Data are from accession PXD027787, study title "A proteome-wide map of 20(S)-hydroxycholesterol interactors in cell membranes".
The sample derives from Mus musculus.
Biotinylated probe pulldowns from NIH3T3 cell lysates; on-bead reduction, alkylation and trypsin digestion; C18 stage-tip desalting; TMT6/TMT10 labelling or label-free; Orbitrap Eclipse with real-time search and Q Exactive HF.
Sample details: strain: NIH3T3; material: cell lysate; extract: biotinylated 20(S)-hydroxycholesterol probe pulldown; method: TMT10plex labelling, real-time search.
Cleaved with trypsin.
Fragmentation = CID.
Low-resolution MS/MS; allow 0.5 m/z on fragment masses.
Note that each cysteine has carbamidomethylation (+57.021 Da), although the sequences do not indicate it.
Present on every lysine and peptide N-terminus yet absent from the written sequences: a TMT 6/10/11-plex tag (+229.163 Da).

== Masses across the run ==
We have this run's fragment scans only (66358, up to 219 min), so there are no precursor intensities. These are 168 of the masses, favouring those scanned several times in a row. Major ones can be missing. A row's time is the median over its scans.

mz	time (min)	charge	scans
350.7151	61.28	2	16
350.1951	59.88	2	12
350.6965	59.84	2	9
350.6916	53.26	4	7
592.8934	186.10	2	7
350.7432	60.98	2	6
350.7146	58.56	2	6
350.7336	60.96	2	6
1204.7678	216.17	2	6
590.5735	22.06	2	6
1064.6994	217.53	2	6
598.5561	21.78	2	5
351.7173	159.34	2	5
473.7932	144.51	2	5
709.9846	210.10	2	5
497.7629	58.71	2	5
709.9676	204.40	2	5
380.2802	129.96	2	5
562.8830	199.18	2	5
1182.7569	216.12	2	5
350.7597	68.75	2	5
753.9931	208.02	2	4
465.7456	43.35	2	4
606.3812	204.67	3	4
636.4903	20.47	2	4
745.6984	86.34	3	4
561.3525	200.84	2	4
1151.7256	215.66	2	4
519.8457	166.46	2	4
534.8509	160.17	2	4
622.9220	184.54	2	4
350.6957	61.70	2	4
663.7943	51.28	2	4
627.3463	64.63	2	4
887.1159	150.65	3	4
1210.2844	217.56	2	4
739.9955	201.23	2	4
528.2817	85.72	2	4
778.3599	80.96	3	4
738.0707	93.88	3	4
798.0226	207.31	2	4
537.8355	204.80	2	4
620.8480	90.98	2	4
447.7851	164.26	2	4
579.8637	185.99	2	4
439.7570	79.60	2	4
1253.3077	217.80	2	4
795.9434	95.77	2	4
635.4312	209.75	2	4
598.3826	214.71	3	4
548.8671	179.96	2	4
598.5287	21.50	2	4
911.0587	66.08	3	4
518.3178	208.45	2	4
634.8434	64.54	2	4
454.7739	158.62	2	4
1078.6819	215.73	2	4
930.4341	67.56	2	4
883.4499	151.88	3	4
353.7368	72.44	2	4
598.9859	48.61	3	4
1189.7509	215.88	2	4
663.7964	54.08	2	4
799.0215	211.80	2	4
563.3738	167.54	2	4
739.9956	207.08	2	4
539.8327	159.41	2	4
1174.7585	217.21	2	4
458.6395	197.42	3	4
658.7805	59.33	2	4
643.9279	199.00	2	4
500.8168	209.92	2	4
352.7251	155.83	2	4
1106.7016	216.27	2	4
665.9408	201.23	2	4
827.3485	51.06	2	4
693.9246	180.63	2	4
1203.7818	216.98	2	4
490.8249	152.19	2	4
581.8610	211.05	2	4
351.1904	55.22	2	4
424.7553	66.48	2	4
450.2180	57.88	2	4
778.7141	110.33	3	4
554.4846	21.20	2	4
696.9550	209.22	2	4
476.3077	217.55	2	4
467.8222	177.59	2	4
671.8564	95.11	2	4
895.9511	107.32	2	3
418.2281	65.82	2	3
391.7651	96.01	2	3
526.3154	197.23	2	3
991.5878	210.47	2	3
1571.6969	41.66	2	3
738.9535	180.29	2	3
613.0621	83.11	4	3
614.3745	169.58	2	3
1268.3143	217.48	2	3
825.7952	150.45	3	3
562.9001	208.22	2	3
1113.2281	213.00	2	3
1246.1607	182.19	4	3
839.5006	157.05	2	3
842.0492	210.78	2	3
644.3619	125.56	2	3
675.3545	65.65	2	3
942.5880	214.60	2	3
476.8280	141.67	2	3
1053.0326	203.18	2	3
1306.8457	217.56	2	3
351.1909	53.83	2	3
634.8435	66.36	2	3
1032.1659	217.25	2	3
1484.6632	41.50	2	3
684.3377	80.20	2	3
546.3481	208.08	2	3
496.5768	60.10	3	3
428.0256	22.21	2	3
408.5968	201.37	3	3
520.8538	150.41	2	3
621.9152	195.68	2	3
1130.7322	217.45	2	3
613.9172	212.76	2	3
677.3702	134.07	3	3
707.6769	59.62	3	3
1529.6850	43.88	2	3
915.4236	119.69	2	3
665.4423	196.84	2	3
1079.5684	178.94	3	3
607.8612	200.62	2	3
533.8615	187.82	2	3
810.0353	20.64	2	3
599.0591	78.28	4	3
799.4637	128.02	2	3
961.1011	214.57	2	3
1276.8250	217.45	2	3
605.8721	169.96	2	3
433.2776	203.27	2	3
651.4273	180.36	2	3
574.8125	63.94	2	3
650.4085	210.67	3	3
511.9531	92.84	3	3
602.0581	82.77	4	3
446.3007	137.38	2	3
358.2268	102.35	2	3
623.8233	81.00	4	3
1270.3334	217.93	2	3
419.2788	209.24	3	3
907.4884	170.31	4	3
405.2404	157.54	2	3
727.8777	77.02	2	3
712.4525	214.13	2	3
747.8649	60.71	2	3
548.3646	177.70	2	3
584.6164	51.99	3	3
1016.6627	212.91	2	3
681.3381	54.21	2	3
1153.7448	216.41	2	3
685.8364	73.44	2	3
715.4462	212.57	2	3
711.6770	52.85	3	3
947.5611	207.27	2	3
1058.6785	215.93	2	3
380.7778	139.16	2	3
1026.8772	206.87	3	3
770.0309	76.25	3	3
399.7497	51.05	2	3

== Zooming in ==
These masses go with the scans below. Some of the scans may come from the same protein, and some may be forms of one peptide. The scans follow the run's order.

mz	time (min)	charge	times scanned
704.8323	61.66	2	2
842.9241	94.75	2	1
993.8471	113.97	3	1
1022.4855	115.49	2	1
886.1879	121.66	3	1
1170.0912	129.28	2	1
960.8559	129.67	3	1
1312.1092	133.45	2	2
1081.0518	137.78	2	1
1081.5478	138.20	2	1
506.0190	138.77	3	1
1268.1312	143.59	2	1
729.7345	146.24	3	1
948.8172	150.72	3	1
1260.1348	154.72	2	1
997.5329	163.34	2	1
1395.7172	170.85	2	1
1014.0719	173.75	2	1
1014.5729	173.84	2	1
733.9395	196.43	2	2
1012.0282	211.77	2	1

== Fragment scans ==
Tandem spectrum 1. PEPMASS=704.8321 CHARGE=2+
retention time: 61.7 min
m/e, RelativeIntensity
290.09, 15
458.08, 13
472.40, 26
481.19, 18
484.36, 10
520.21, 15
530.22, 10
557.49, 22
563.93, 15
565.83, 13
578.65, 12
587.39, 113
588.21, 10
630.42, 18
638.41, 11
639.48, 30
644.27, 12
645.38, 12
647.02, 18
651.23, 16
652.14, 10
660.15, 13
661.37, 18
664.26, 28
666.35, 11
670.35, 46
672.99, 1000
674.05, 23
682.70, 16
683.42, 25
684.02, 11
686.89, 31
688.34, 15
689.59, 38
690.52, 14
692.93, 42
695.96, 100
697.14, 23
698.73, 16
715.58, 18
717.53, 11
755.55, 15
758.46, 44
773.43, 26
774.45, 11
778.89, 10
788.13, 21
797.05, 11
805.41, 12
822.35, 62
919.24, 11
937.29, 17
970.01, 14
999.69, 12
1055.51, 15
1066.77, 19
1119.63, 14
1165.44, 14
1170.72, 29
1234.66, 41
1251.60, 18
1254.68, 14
Proposed peptides:
- LEDQM(+15.99)QEDR	99%
Protein: Caveolae-associated protein 2 (Cavin2, Q63918)
Identified fragments:
472.40,b2+
587.39,b3+
588.21,b3+ isotope
695.96,p-H2O++
822.35,y6+
1234.66,b8+

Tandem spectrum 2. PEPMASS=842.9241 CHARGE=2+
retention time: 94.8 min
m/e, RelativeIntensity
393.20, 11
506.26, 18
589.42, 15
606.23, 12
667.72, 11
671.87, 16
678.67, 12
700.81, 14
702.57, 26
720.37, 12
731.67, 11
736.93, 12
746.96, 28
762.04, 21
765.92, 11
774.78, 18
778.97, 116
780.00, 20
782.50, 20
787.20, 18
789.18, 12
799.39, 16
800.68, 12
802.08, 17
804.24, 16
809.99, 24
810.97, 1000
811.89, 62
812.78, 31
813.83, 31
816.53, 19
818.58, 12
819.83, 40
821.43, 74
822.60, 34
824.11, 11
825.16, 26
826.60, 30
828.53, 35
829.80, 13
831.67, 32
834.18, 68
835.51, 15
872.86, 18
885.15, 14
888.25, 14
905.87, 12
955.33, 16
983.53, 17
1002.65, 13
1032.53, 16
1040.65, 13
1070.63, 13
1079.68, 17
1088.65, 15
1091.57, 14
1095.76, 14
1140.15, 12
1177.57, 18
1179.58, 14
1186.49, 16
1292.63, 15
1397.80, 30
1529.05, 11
Proposed peptides:
- YIM(+15.99)GSGESPTELR	90%
Protein: Putative GTP-binding protein 6 (Gtpbp6, Q3U6U5)
Identified fragments:
702.57,y6+
826.60,a6+
831.67,y7+
834.18,p-H2O++
1397.80,b11+

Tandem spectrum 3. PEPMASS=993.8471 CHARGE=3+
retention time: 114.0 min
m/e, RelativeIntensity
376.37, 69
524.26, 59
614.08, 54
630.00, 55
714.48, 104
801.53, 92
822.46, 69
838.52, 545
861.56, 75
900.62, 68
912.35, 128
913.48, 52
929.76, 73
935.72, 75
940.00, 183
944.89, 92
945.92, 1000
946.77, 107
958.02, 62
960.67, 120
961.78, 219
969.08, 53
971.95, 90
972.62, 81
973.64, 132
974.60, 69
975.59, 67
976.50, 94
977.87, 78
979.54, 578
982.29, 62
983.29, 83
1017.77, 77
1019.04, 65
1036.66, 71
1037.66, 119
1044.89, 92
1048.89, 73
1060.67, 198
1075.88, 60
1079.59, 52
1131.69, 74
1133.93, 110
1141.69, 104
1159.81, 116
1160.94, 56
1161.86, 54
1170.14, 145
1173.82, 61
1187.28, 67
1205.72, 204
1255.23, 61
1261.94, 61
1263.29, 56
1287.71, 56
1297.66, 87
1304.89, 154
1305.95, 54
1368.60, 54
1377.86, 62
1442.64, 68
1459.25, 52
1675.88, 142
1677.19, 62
Proposed peptides: none found

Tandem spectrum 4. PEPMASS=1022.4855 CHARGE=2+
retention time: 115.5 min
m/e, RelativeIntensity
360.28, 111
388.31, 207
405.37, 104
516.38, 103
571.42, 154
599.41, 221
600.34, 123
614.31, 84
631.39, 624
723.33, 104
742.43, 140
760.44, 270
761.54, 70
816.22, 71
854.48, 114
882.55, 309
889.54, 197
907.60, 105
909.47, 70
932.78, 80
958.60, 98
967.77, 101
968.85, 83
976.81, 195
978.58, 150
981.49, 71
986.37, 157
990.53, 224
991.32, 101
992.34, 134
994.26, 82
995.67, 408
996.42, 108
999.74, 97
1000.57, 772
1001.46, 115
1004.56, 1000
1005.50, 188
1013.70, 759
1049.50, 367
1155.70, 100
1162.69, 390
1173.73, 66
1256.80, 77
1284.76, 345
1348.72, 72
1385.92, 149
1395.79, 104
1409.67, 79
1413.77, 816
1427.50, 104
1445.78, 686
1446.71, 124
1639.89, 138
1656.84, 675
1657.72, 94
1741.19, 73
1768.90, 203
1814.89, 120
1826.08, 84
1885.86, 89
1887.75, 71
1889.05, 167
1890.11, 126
Proposed peptides:
- GTPNPWLCEEPEETR	99%
Protein: Syntaxin-8 (Stx8, O88983)
Identified fragments:
360.28,a2+
388.31,b2+
405.37,y3+
516.38,y4-H2O+ or y8-H2O++
571.42,a4+
599.41,b4+
614.31,y5-NH3+
631.39,y5+
723.33,y11++
742.43,y6-H2O+
760.44,y6+
761.54,y6+ isotope
854.48,a6+
882.55,b6+
889.54,y7+
978.58,b7-NH3+
995.67,b7+
1013.70,p-H2O++
1049.50,y8+
1155.70,b8+
1162.69,y9+
1256.80,a9+
1284.76,b9+
1348.72,y10+
1395.79,b10-H2O+
1413.77,b10+
1445.78,y11+
1446.71,y11+ isotope
1639.89,b12+
1656.84,y13+
1657.72,y13+ isotope
1768.90,b13+

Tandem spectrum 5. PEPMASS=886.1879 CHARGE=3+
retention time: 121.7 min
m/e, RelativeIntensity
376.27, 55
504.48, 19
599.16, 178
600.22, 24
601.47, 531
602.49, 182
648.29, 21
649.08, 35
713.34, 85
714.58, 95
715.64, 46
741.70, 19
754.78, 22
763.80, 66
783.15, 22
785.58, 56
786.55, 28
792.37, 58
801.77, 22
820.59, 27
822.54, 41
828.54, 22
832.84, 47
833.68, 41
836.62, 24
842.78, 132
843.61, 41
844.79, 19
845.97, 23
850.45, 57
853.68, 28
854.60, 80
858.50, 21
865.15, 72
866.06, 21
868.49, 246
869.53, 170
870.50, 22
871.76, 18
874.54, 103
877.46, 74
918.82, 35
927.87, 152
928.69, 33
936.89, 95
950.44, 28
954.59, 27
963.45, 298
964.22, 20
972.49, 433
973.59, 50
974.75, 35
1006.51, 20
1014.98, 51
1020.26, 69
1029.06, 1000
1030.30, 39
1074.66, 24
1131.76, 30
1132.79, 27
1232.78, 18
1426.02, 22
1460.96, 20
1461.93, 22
Proposed peptides:
- KLLNGPDVETGTSTAIPQK	99%
Protein: Putative divalent cation/proton antiporter TMEM165 (Tmem165, P52875)
Identified fragments:
376.27,y1+
504.48,y2+
599.16,b7++
601.47,y3+
602.49,y3+ isotope
713.34,b9++
714.58,y4+
715.64,y4+ isotope
763.80,b10++
842.78,b12++
868.49,y6-H2O+
869.53,y6-H2O+ isotope
927.87,b4+ or b14-H2O++
936.89,b14++
963.45,b15-H2O++ or b15-NH3++
972.49,b15++
1029.06,b16++
1074.66,y8+
1131.76,y9+
1132.79,y9+ isotope
1232.78,y10+
1460.96,y12+
1461.93,y12+ isotope

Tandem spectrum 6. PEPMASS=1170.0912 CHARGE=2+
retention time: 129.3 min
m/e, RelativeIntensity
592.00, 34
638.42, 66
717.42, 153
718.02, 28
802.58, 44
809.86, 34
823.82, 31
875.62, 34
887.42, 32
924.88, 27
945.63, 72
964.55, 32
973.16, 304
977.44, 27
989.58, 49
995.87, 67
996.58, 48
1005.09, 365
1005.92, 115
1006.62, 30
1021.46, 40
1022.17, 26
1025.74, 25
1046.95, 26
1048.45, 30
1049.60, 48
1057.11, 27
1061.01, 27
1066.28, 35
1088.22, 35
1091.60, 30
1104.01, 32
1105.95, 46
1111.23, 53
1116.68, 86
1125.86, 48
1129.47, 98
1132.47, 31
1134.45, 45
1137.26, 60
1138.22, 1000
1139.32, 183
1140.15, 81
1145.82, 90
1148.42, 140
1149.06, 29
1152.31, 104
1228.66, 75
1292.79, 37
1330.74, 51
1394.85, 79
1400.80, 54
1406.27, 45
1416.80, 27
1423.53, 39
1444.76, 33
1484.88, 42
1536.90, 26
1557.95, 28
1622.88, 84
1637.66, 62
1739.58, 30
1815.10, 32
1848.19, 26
Proposed peptides:
- TPPLGPM(+15.99)PNEDIDVSNLER	90%
Protein: Large ribosomal subunit protein mL38 (Mrpl38, Q8K2M0)
Identified fragments:
638.42,b4+
717.42,y6+
945.63,y8+
1005.09,y18++
1394.85,b11+
1400.80,y12+
1622.88,b13+
1815.10,y16+

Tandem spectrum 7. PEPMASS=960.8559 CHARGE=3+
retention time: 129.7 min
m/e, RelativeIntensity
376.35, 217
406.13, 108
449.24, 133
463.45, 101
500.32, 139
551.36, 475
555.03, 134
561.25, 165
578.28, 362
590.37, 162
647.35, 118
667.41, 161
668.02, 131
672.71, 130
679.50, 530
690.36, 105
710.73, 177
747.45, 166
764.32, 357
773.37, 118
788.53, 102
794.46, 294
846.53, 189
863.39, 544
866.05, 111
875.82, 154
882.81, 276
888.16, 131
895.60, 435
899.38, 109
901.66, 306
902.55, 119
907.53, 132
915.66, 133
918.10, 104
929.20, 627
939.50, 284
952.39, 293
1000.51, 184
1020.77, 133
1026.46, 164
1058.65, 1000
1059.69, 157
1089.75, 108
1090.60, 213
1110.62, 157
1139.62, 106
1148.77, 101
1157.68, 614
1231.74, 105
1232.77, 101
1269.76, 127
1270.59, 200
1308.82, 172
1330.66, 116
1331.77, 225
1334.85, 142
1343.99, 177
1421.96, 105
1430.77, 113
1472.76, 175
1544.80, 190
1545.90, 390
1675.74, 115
Proposed peptides:
- NQELPAPAQQLQPQPAAVQGLEPAR	60%
Protein: a variant or close relative of Putative divalent cation/proton antiporter TMEM165 (Tmem165, P52875), if the peptide is right
Identified fragments:
555.03,y11++
667.41,y13++
794.46,b5-NH3+
1000.51,y19++
1090.60,y11-H2O+
1139.62,b20-H2O++
1148.77,b20++

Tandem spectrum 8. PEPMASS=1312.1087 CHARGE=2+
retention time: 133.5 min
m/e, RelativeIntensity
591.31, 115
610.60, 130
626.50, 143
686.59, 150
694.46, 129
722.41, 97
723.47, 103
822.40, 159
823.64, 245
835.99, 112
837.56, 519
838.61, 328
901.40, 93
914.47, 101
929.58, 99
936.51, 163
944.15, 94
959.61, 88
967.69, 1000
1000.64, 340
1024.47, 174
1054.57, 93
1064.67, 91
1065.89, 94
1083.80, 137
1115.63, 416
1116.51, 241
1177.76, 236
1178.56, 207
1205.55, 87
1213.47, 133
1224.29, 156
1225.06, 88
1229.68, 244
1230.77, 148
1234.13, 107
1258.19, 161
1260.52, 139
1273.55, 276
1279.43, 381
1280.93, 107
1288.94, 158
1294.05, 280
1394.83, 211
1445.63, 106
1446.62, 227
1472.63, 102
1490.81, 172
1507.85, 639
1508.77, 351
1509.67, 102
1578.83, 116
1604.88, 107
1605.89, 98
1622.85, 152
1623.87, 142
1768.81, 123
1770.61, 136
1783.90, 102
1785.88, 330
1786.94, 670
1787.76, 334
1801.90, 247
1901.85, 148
Proposed peptides:
- YESLDYDNSENQ(+0.98)LFLEEER	45%
- YESLDYDNSENQLFLEEER picked at isotope +1	25%
- YESLDYDNSEN(+0.98)QLFLEEER	15%
The extra dalton could be deamidation or an isotope peak.
Protein: H(+)/Cl(-) exchange transporter 7 (Clcn7, O70496)
Identified fragments for the first candidate:
591.31,b3-H2O+
694.46,a4+
722.41,b4+
822.40,y6+
837.56,b5+
838.61,b5+ isotope
1000.64,b6+
1064.67,y8+
1115.63,b7+
1116.51,b7+ isotope
1229.68,b8+
1230.77,b8+ isotope
1394.83,y11+
1445.63,b10+
1490.81,y12-H2O+
1508.77,y12+
1509.67,y12+ isotope
1783.90,b13-H2O+
1786.94,y14+
1787.76,y14+ isotope
1801.90,b13+
1901.85,y15+

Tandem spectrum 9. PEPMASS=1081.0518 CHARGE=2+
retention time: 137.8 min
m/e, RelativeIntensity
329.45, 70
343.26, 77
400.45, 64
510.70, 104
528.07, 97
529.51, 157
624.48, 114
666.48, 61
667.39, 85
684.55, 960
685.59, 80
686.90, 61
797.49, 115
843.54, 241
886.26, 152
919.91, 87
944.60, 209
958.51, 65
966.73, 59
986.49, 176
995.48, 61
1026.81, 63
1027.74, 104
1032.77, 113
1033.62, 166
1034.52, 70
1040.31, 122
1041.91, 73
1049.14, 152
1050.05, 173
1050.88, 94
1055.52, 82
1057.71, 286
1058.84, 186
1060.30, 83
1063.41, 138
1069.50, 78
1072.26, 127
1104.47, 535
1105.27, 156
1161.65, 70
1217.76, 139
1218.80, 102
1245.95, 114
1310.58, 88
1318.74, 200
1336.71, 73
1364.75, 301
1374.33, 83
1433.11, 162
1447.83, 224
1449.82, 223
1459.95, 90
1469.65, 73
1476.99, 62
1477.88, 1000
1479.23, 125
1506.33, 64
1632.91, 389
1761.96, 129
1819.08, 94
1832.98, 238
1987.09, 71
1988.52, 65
Proposed peptides:
- VAEGQETCPYLPPFPAR	99%
Protein: Large ribosomal subunit protein mL38 (Mrpl38, Q8K2M0)
Identified fragments:
329.45,b1+
343.26,y3+
400.45,b2+
529.51,b3+
666.48,y6-H2O+
667.39,y6-NH3+
684.55,y6+
685.59,y6+ isotope
797.49,y7+
843.54,b6+
944.60,b7+
1057.71,y9+
1058.84,y9+ isotope
1072.26,p-H2O++
1104.47,b8+
1105.27,b8+ isotope
1217.76,y10+
1218.80,y10+ isotope
1318.74,y11+
1336.71,a10+
1364.75,b10+
1447.83,y12+
1449.82,a11+
1477.88,b11+
1632.91,y14+
1761.96,y15+
1819.08,b14+
1832.98,y16+
1987.09,b16+

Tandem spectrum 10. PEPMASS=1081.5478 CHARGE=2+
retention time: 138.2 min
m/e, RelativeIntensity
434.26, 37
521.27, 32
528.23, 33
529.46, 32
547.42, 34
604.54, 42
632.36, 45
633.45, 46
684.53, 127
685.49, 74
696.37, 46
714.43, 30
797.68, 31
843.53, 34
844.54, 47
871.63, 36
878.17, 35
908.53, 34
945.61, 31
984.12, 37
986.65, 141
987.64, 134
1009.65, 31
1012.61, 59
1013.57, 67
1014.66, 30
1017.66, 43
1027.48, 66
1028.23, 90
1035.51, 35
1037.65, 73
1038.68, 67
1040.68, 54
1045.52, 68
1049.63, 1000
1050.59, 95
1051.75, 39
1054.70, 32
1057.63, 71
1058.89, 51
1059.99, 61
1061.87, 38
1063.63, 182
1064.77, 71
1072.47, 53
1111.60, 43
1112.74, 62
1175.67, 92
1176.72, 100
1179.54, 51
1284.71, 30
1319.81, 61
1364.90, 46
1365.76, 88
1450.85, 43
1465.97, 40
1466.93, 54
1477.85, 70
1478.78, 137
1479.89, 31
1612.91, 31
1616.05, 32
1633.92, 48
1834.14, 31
Proposed peptides:
- VAEGQ(+0.98)ETCPYLPPFPAR	15%
- GFIGPGIDVPAPDM(+15.99)STGER picked at isotope +1	15%
Different peptides fit this precursor.
Protein: Large ribosomal subunit protein mL38 (Mrpl38, Q8K2M0), if the peptide is right
Identified fragments for the first candidate:
684.53,y6+
685.49,y6+ isotope
797.68,y7+
844.54,b6+
945.61,b7+
1040.68,y9-NH3+
1057.63,y9+
1365.76,b10+
1450.85,a11+
1478.78,b11+
1479.89,b11+ isotope
1633.92,y14+

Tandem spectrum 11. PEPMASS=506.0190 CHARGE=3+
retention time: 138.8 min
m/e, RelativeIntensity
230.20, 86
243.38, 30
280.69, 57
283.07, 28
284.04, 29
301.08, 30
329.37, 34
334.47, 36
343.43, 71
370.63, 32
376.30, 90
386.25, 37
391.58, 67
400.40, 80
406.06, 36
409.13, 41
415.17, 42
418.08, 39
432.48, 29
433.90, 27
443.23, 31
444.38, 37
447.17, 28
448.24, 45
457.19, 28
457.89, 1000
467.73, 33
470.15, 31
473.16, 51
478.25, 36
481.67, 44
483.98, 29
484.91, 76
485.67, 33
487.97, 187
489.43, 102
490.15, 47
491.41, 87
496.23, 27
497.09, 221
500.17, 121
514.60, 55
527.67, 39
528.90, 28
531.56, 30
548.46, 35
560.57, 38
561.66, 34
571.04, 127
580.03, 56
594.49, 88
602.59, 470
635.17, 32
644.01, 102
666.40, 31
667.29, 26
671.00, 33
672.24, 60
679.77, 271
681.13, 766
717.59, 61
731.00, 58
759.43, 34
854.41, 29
Proposed peptides:
- VKIDLLK	98%
Protein: Syntaxin-8 (Stx8, O88983)
Identified fragments:
329.37,b1+
376.30,y1+
400.40,b3++
457.89,b4++
489.43,y2+
500.17,p-H2O+++
571.04,b6++
594.49,y6++
602.59,y3+
717.59,y4+

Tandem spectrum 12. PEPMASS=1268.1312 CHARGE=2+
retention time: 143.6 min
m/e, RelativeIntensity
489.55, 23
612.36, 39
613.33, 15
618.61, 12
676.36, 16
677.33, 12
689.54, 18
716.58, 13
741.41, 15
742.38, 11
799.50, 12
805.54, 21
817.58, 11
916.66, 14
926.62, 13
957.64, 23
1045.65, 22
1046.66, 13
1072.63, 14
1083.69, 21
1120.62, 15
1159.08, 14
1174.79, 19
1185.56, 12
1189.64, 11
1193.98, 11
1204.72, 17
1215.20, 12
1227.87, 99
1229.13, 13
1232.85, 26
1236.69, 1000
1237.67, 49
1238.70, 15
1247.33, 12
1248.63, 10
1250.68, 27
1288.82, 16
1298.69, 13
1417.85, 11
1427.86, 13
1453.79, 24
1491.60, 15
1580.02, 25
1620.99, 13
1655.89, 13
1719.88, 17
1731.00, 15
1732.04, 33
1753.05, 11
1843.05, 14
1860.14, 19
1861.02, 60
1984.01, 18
Proposed peptides:
- M(+15.99)SPDEGQEELEEVQAELK	90%
Protein: Putative divalent cation/proton antiporter TMEM165 (Tmem165, P52875)
Identified fragments:
489.55,y2+
805.54,b5+
1045.65,y7+
1046.66,y7+ isotope

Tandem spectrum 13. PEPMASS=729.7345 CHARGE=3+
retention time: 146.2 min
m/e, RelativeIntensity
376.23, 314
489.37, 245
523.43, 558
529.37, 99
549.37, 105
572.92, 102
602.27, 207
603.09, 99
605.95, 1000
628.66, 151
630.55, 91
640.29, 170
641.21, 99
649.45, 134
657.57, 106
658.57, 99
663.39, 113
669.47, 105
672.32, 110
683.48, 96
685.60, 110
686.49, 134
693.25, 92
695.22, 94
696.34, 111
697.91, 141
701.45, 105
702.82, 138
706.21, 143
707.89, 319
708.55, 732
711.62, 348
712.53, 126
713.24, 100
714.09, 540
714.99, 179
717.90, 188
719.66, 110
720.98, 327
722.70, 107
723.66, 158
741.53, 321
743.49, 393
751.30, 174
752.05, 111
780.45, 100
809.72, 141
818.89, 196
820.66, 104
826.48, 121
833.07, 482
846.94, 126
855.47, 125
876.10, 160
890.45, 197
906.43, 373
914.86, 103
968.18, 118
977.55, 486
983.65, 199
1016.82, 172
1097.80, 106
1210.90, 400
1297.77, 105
Proposed peptides:
- GEIVIGGQNISM(+15.99)GYFK	99%
Protein: Long-chain-fatty-acid--CoA ligase 4 (Acsl4, Q9QUJ7)
Identified fragments:
376.23,y1+
489.37,y6++
523.43,y2+
529.37,b3+
549.37,b9++
605.95,b10++
649.45,b11++
669.47,y3-NH3+
686.49,y3+
714.09,b12-H2O++
741.53,b5+
743.49,y4+
780.45,y12++ or b6-H2O+
833.07,b14++
890.45,y5+
906.43,b15++
977.55,y6+
983.65,b8+
1097.80,b9+
1210.90,b10+
1297.77,b11+

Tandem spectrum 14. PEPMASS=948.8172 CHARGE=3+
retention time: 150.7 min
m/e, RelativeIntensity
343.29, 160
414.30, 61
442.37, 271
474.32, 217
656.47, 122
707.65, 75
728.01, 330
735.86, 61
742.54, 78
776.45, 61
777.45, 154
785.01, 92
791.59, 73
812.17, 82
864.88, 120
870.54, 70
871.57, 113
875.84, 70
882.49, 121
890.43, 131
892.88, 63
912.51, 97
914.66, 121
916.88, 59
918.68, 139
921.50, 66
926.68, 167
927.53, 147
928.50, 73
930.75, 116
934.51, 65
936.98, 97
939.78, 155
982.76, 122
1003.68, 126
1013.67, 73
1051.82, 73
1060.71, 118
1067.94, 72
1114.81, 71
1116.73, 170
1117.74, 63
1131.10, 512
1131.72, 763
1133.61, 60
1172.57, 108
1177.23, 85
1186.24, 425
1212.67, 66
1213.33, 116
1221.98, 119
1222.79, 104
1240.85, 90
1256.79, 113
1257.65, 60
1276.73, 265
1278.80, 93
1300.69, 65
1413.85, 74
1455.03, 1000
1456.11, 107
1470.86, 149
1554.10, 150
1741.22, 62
Proposed peptides:
- EDPYGVAVGGTVGHCLCTGLAVIGGR	99%
Protein: Putative divalent cation/proton antiporter TMEM165 (Tmem165, P52875)
Identified fragments:
343.29,y7++
474.32,b2+
735.86,y14++
742.54,y8+
785.01,b14++
791.59,b5+
864.88,b15++ or y17++
890.43,b6+
912.51,b16-H2O++
921.50,b16++
1003.68,y10+
1060.71,b8+
1116.73,y11+
1172.57,b21++
1177.23,y24-H2O++
1186.24,y24++
1213.33,b22-H2O++
1276.73,y12+
1278.80,b23++
1470.86,y14+

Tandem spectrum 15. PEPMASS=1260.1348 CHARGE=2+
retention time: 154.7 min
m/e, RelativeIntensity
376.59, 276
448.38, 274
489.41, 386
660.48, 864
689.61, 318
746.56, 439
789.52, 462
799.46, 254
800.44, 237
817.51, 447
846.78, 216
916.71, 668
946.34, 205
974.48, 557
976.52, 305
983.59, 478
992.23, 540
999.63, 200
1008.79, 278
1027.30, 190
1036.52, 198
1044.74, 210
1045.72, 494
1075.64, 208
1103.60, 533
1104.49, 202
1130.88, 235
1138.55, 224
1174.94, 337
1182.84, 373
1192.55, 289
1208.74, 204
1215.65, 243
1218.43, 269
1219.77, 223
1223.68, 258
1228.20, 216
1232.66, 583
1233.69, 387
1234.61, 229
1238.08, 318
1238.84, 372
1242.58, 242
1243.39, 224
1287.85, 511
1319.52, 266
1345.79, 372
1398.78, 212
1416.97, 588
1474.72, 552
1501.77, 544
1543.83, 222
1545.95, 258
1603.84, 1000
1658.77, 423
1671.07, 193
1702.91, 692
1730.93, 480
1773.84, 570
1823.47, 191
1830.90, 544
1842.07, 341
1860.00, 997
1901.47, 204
Against scan 12, the neutral mass is about 15.99 Da lighter. Shared peaks include scan 12's y2+ and y7+. Shifted by that mass: scan 12's b5+ to 789.52.
Proposed peptides:
- MSPDEGQEELEEVQAELK	99%
Protein: Putative divalent cation/proton antiporter TMEM165 (Tmem165, P52875)
Identified fragments:
448.38,b2+
489.41,y2+
660.48,b4+
689.61,y4+
789.52,b5+
817.51,y5+
916.71,y6+
974.48,b7+
1036.52,y16++
1045.72,y7+
1075.64,a8+
1103.60,b8+
1104.49,b8+ isotope
1174.94,y8+
1215.65,b9-NH3+
1232.66,b9+
1233.69,b9+ isotope
1287.85,y9+
1345.79,b10+
1398.78,y10-H2O+
1416.97,y10+
1474.72,b11+
1545.95,y11+
1603.84,b12+
1702.91,b13+
1730.93,y13+
1830.90,b14+
1860.00,y14+

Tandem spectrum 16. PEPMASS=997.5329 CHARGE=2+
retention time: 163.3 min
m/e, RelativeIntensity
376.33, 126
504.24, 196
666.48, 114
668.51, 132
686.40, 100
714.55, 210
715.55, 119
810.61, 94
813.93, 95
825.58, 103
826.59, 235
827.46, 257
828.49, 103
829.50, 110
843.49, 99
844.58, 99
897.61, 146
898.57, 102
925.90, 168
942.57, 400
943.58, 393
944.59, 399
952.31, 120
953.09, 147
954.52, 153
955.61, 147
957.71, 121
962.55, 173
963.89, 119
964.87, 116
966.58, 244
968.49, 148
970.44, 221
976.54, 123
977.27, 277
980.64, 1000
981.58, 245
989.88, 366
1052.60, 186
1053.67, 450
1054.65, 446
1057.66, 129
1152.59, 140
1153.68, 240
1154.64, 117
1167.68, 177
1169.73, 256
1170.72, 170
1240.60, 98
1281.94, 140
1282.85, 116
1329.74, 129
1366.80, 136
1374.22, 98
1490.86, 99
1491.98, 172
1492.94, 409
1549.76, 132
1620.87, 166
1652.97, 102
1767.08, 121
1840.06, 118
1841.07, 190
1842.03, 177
Proposed peptides:
- NCPLIDNICAFAK	99%
Protein: Long-chain-fatty-acid--CoA ligase 4 (Acsl4, Q9QUJ7)
Identified fragments:
376.33,y1+
504.24,b2+
686.40,a4+
714.55,b4+
715.55,b4+ isotope
810.61,b5-NH3+
825.58,y5+
827.46,b5+
828.49,b5+ isotope
942.57,b6+
1052.60,y7+
1152.59,b8-NH3+
1167.68,y8+
1169.73,b8+
1170.72,b8+ isotope
1329.74,b9+
1490.86,y11+

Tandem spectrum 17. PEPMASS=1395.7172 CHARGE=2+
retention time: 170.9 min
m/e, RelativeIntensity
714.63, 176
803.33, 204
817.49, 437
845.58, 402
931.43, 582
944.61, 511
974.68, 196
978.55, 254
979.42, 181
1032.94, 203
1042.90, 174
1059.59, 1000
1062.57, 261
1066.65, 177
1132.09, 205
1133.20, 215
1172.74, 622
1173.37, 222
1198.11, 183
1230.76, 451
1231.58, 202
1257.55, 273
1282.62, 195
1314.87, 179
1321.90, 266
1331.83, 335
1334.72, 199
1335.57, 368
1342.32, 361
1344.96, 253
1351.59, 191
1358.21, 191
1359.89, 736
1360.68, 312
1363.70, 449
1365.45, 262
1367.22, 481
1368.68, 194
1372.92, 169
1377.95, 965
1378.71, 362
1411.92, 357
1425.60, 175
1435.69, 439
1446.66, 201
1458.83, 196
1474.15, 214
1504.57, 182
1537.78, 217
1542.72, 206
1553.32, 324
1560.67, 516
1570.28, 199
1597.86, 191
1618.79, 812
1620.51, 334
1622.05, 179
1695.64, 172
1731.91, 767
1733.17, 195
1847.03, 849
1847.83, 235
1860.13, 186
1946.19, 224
Proposed peptides:
- GVEGSWVDICNNPAMEAEILK	99%
Protein: Long-chain-fatty-acid--CoA ligase 4 (Acsl4, Q9QUJ7)
Identified fragments:
817.49,a6+
845.58,b6+
931.43,y6+
944.61,b7+
1059.59,b8+
1062.57,y7+
1066.65,y16++
1172.74,b9+
1230.76,y9+
1231.58,y9+ isotope
1344.96,y10+
1446.66,b11+
1458.83,y11+
1542.72,b12-H2O+
1560.67,b12+
1618.79,y12+
1731.91,y13+
1847.03,y14+
1860.13,b15+
1946.19,y15+

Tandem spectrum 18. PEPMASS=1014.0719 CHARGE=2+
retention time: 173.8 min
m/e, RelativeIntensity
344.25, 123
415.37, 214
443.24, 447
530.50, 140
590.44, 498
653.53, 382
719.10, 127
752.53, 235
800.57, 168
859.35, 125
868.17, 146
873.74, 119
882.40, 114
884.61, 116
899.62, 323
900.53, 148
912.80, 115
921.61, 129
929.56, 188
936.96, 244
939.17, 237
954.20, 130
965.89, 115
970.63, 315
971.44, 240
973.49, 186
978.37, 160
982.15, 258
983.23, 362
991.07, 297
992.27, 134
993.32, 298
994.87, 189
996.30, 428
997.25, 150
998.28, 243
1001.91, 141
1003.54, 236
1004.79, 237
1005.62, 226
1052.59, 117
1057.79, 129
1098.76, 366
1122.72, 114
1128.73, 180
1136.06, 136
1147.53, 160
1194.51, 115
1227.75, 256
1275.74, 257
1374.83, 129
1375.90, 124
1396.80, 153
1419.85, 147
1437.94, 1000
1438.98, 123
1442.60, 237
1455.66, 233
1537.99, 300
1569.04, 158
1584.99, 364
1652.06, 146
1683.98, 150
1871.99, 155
Proposed peptides:
- NVFPLEQAFVYNK	99%
Protein: Alpha-N-acetylglucosaminidase (Naglu, O88325)
Identified fragments:
344.25,b1+
415.37,a2+
443.24,b2+
590.44,b3+
653.53,y3+
752.53,y4+
800.57,b5+
899.62,y5+
900.53,y5+ isotope
929.56,b6+
970.63,y6+
971.44,y6+ isotope
1057.79,b7+
1098.76,y7+
1128.73,b8+
1227.75,y8+
1275.74,b9+
1374.83,b10+
1375.90,b10+ isotope
1419.85,y10-H2O+
1437.94,y10+
1438.98,y10+ isotope
1537.99,b11+
1584.99,y11+
1652.06,b12+
1683.98,y12+

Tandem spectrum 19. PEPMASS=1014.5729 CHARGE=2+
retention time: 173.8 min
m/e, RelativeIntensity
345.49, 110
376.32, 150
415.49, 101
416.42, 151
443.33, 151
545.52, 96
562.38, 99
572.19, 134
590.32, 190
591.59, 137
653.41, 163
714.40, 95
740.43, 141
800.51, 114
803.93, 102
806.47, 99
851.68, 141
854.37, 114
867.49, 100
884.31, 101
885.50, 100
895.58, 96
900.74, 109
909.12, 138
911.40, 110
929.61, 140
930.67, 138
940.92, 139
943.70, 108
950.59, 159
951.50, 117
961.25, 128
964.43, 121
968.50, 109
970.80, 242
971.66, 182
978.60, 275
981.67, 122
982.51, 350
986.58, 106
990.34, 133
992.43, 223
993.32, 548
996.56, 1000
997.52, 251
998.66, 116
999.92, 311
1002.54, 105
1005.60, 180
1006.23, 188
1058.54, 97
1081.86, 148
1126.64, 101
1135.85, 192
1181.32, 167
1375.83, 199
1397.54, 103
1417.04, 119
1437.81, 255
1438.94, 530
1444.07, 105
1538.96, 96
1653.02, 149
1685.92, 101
Proposed peptides:
- NVFPLEQAFVYNK picked at isotope +1	45%
- NVFPLEQ(+0.98)AFVYNK	20%
The extra dalton could be deamidation or an isotope peak.
Protein: Alpha-N-acetylglucosaminidase (Naglu, O88325), if the peptide is right
Identified fragments for the first candidate:
376.32,y1+
443.33,b2+
562.38,a3+
590.32,b3+
653.41,y3+
800.51,b5+
929.61,b6+
1437.81,y10+

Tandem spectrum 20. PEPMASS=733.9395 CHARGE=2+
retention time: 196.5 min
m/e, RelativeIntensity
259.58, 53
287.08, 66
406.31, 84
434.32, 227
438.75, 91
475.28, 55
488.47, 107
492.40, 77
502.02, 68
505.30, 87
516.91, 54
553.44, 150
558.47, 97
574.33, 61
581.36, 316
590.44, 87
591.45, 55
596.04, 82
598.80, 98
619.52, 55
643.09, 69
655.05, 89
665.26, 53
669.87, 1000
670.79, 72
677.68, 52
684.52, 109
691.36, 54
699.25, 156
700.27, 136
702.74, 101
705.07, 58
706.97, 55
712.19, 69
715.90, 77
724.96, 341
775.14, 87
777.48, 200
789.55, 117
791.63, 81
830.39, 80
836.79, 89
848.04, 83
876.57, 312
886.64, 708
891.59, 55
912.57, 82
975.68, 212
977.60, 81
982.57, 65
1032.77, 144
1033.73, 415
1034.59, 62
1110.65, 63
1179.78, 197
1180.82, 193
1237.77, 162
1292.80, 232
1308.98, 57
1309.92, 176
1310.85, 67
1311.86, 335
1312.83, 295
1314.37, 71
Proposed peptides:
- GFFPVVVGFIR	99%
Protein: Vesicle transport protein GOT1B (Golt1b, Q9CR60)
Identified fragments:
406.31,a2+
434.32,b2+
475.28,y4-NH3+
492.40,y4+
553.44,a3+
574.33,y5-NH3+
581.36,b3+
724.96,p-H2O++
777.48,b5+
789.55,y7+
876.57,b6+
886.64,y8+
975.68,b7+
1032.77,b8+
1033.73,y9+
1034.59,y9+ isotope
1179.78,b9+
1292.80,b10+

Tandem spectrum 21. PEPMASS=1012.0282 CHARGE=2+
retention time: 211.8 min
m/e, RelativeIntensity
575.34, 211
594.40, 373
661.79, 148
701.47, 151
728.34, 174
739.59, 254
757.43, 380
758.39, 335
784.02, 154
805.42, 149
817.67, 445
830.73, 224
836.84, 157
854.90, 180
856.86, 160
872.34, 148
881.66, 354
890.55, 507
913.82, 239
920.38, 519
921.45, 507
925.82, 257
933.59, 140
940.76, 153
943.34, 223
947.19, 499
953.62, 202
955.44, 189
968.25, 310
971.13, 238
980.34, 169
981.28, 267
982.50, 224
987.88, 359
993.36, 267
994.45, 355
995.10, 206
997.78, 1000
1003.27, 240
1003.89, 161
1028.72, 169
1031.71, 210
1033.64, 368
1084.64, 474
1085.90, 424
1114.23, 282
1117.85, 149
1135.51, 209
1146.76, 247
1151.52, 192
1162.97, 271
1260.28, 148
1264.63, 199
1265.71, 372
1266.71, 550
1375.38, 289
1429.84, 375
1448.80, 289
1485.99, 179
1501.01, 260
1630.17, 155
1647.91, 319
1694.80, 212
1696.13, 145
Proposed peptides:
- TFPNWM(+15.99)ENPWVK	90%
Protein: Ephrin type-B receptor 2 (Ephb2, P54763)
Identified fragments:
575.34,b3+
1003.27,p-H2O++
1151.52,b7+
1265.71,b8+
1448.80,y9+
1647.91,b11+

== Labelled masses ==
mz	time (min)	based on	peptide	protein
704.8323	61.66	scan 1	LEDQM(+15.99)QEDR	Cavin2
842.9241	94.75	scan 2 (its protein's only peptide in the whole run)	YIM(+15.99)GSGESPTELR	Gtpbp6 (rests on one peptide)
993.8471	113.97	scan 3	not assigned	-
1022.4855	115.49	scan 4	GTPNPWLCEEPEETR	Stx8
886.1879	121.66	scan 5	KLLNGPDVETGTSTAIPQK	Tmem165
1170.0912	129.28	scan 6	TPPLGPM(+15.99)PNEDIDVSNLER	Mrpl38
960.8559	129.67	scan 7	NQELPAPAQQLQPQPAAVQGLEPAR (uncertain)	a variant or close relative of Tmem165, if the peptide is right
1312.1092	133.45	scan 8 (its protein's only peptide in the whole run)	YESLDYDNSENQ(+0.98)LFLEEER (uncertain)	Clcn7 (rests on one peptide)
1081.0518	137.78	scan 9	VAEGQETCPYLPPFPAR	Mrpl38
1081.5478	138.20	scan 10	VAEGQ(+0.98)ETCPYLPPFPAR (only a guess)	Mrpl38, if the peptide is right
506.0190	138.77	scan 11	VKIDLLK	Stx8
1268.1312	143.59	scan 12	M(+15.99)SPDEGQEELEEVQAELK	Tmem165
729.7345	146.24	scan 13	GEIVIGGQNISM(+15.99)GYFK	Acsl4
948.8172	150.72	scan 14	EDPYGVAVGGTVGHCLCTGLAVIGGR	Tmem165
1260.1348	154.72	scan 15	MSPDEGQEELEEVQAELK	Tmem165
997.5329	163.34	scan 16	NCPLIDNICAFAK	Acsl4
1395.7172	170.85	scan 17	GVEGSWVDICNNPAMEAEILK	Acsl4
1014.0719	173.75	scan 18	NVFPLEQAFVYNK	Naglu
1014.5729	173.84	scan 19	NVFPLEQAFVYNK picked at isotope +1 (only a guess)	Naglu, if the peptide is right
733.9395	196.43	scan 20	GFFPVVVGFIR	Golt1b
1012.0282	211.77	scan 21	TFPNWM(+15.99)ENPWVK	Ephb2

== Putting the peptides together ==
- Scans 4 and 11: 2 peptides of Syntaxin-8 (Stx8, O88983). These scans cover residues 53-59 and 119-133 of its 236 residues.
- Scans 5, 12, 14 and 15: 3 peptides of Putative divalent cation/proton antiporter TMEM165 (Tmem165, P52875). These scans cover residues 181-198, 208-226 and 263-288 of its 323 residues. Scan 7 may belong here too.
- Scans 6 and 9: 2 peptides of Large ribosomal subunit protein mL38 (Mrpl38, Q8K2M0). These scans cover residues 29-47 and 245-261 of its 380 residues. Scan 10 may belong here too.
- Scans 13, 16 and 17: 3 peptides of Long-chain-fatty-acid--CoA ligase 4 (Acsl4, Q9QUJ7). These scans cover residues 517-532, 594-606 and 631-651 of its 711 residues.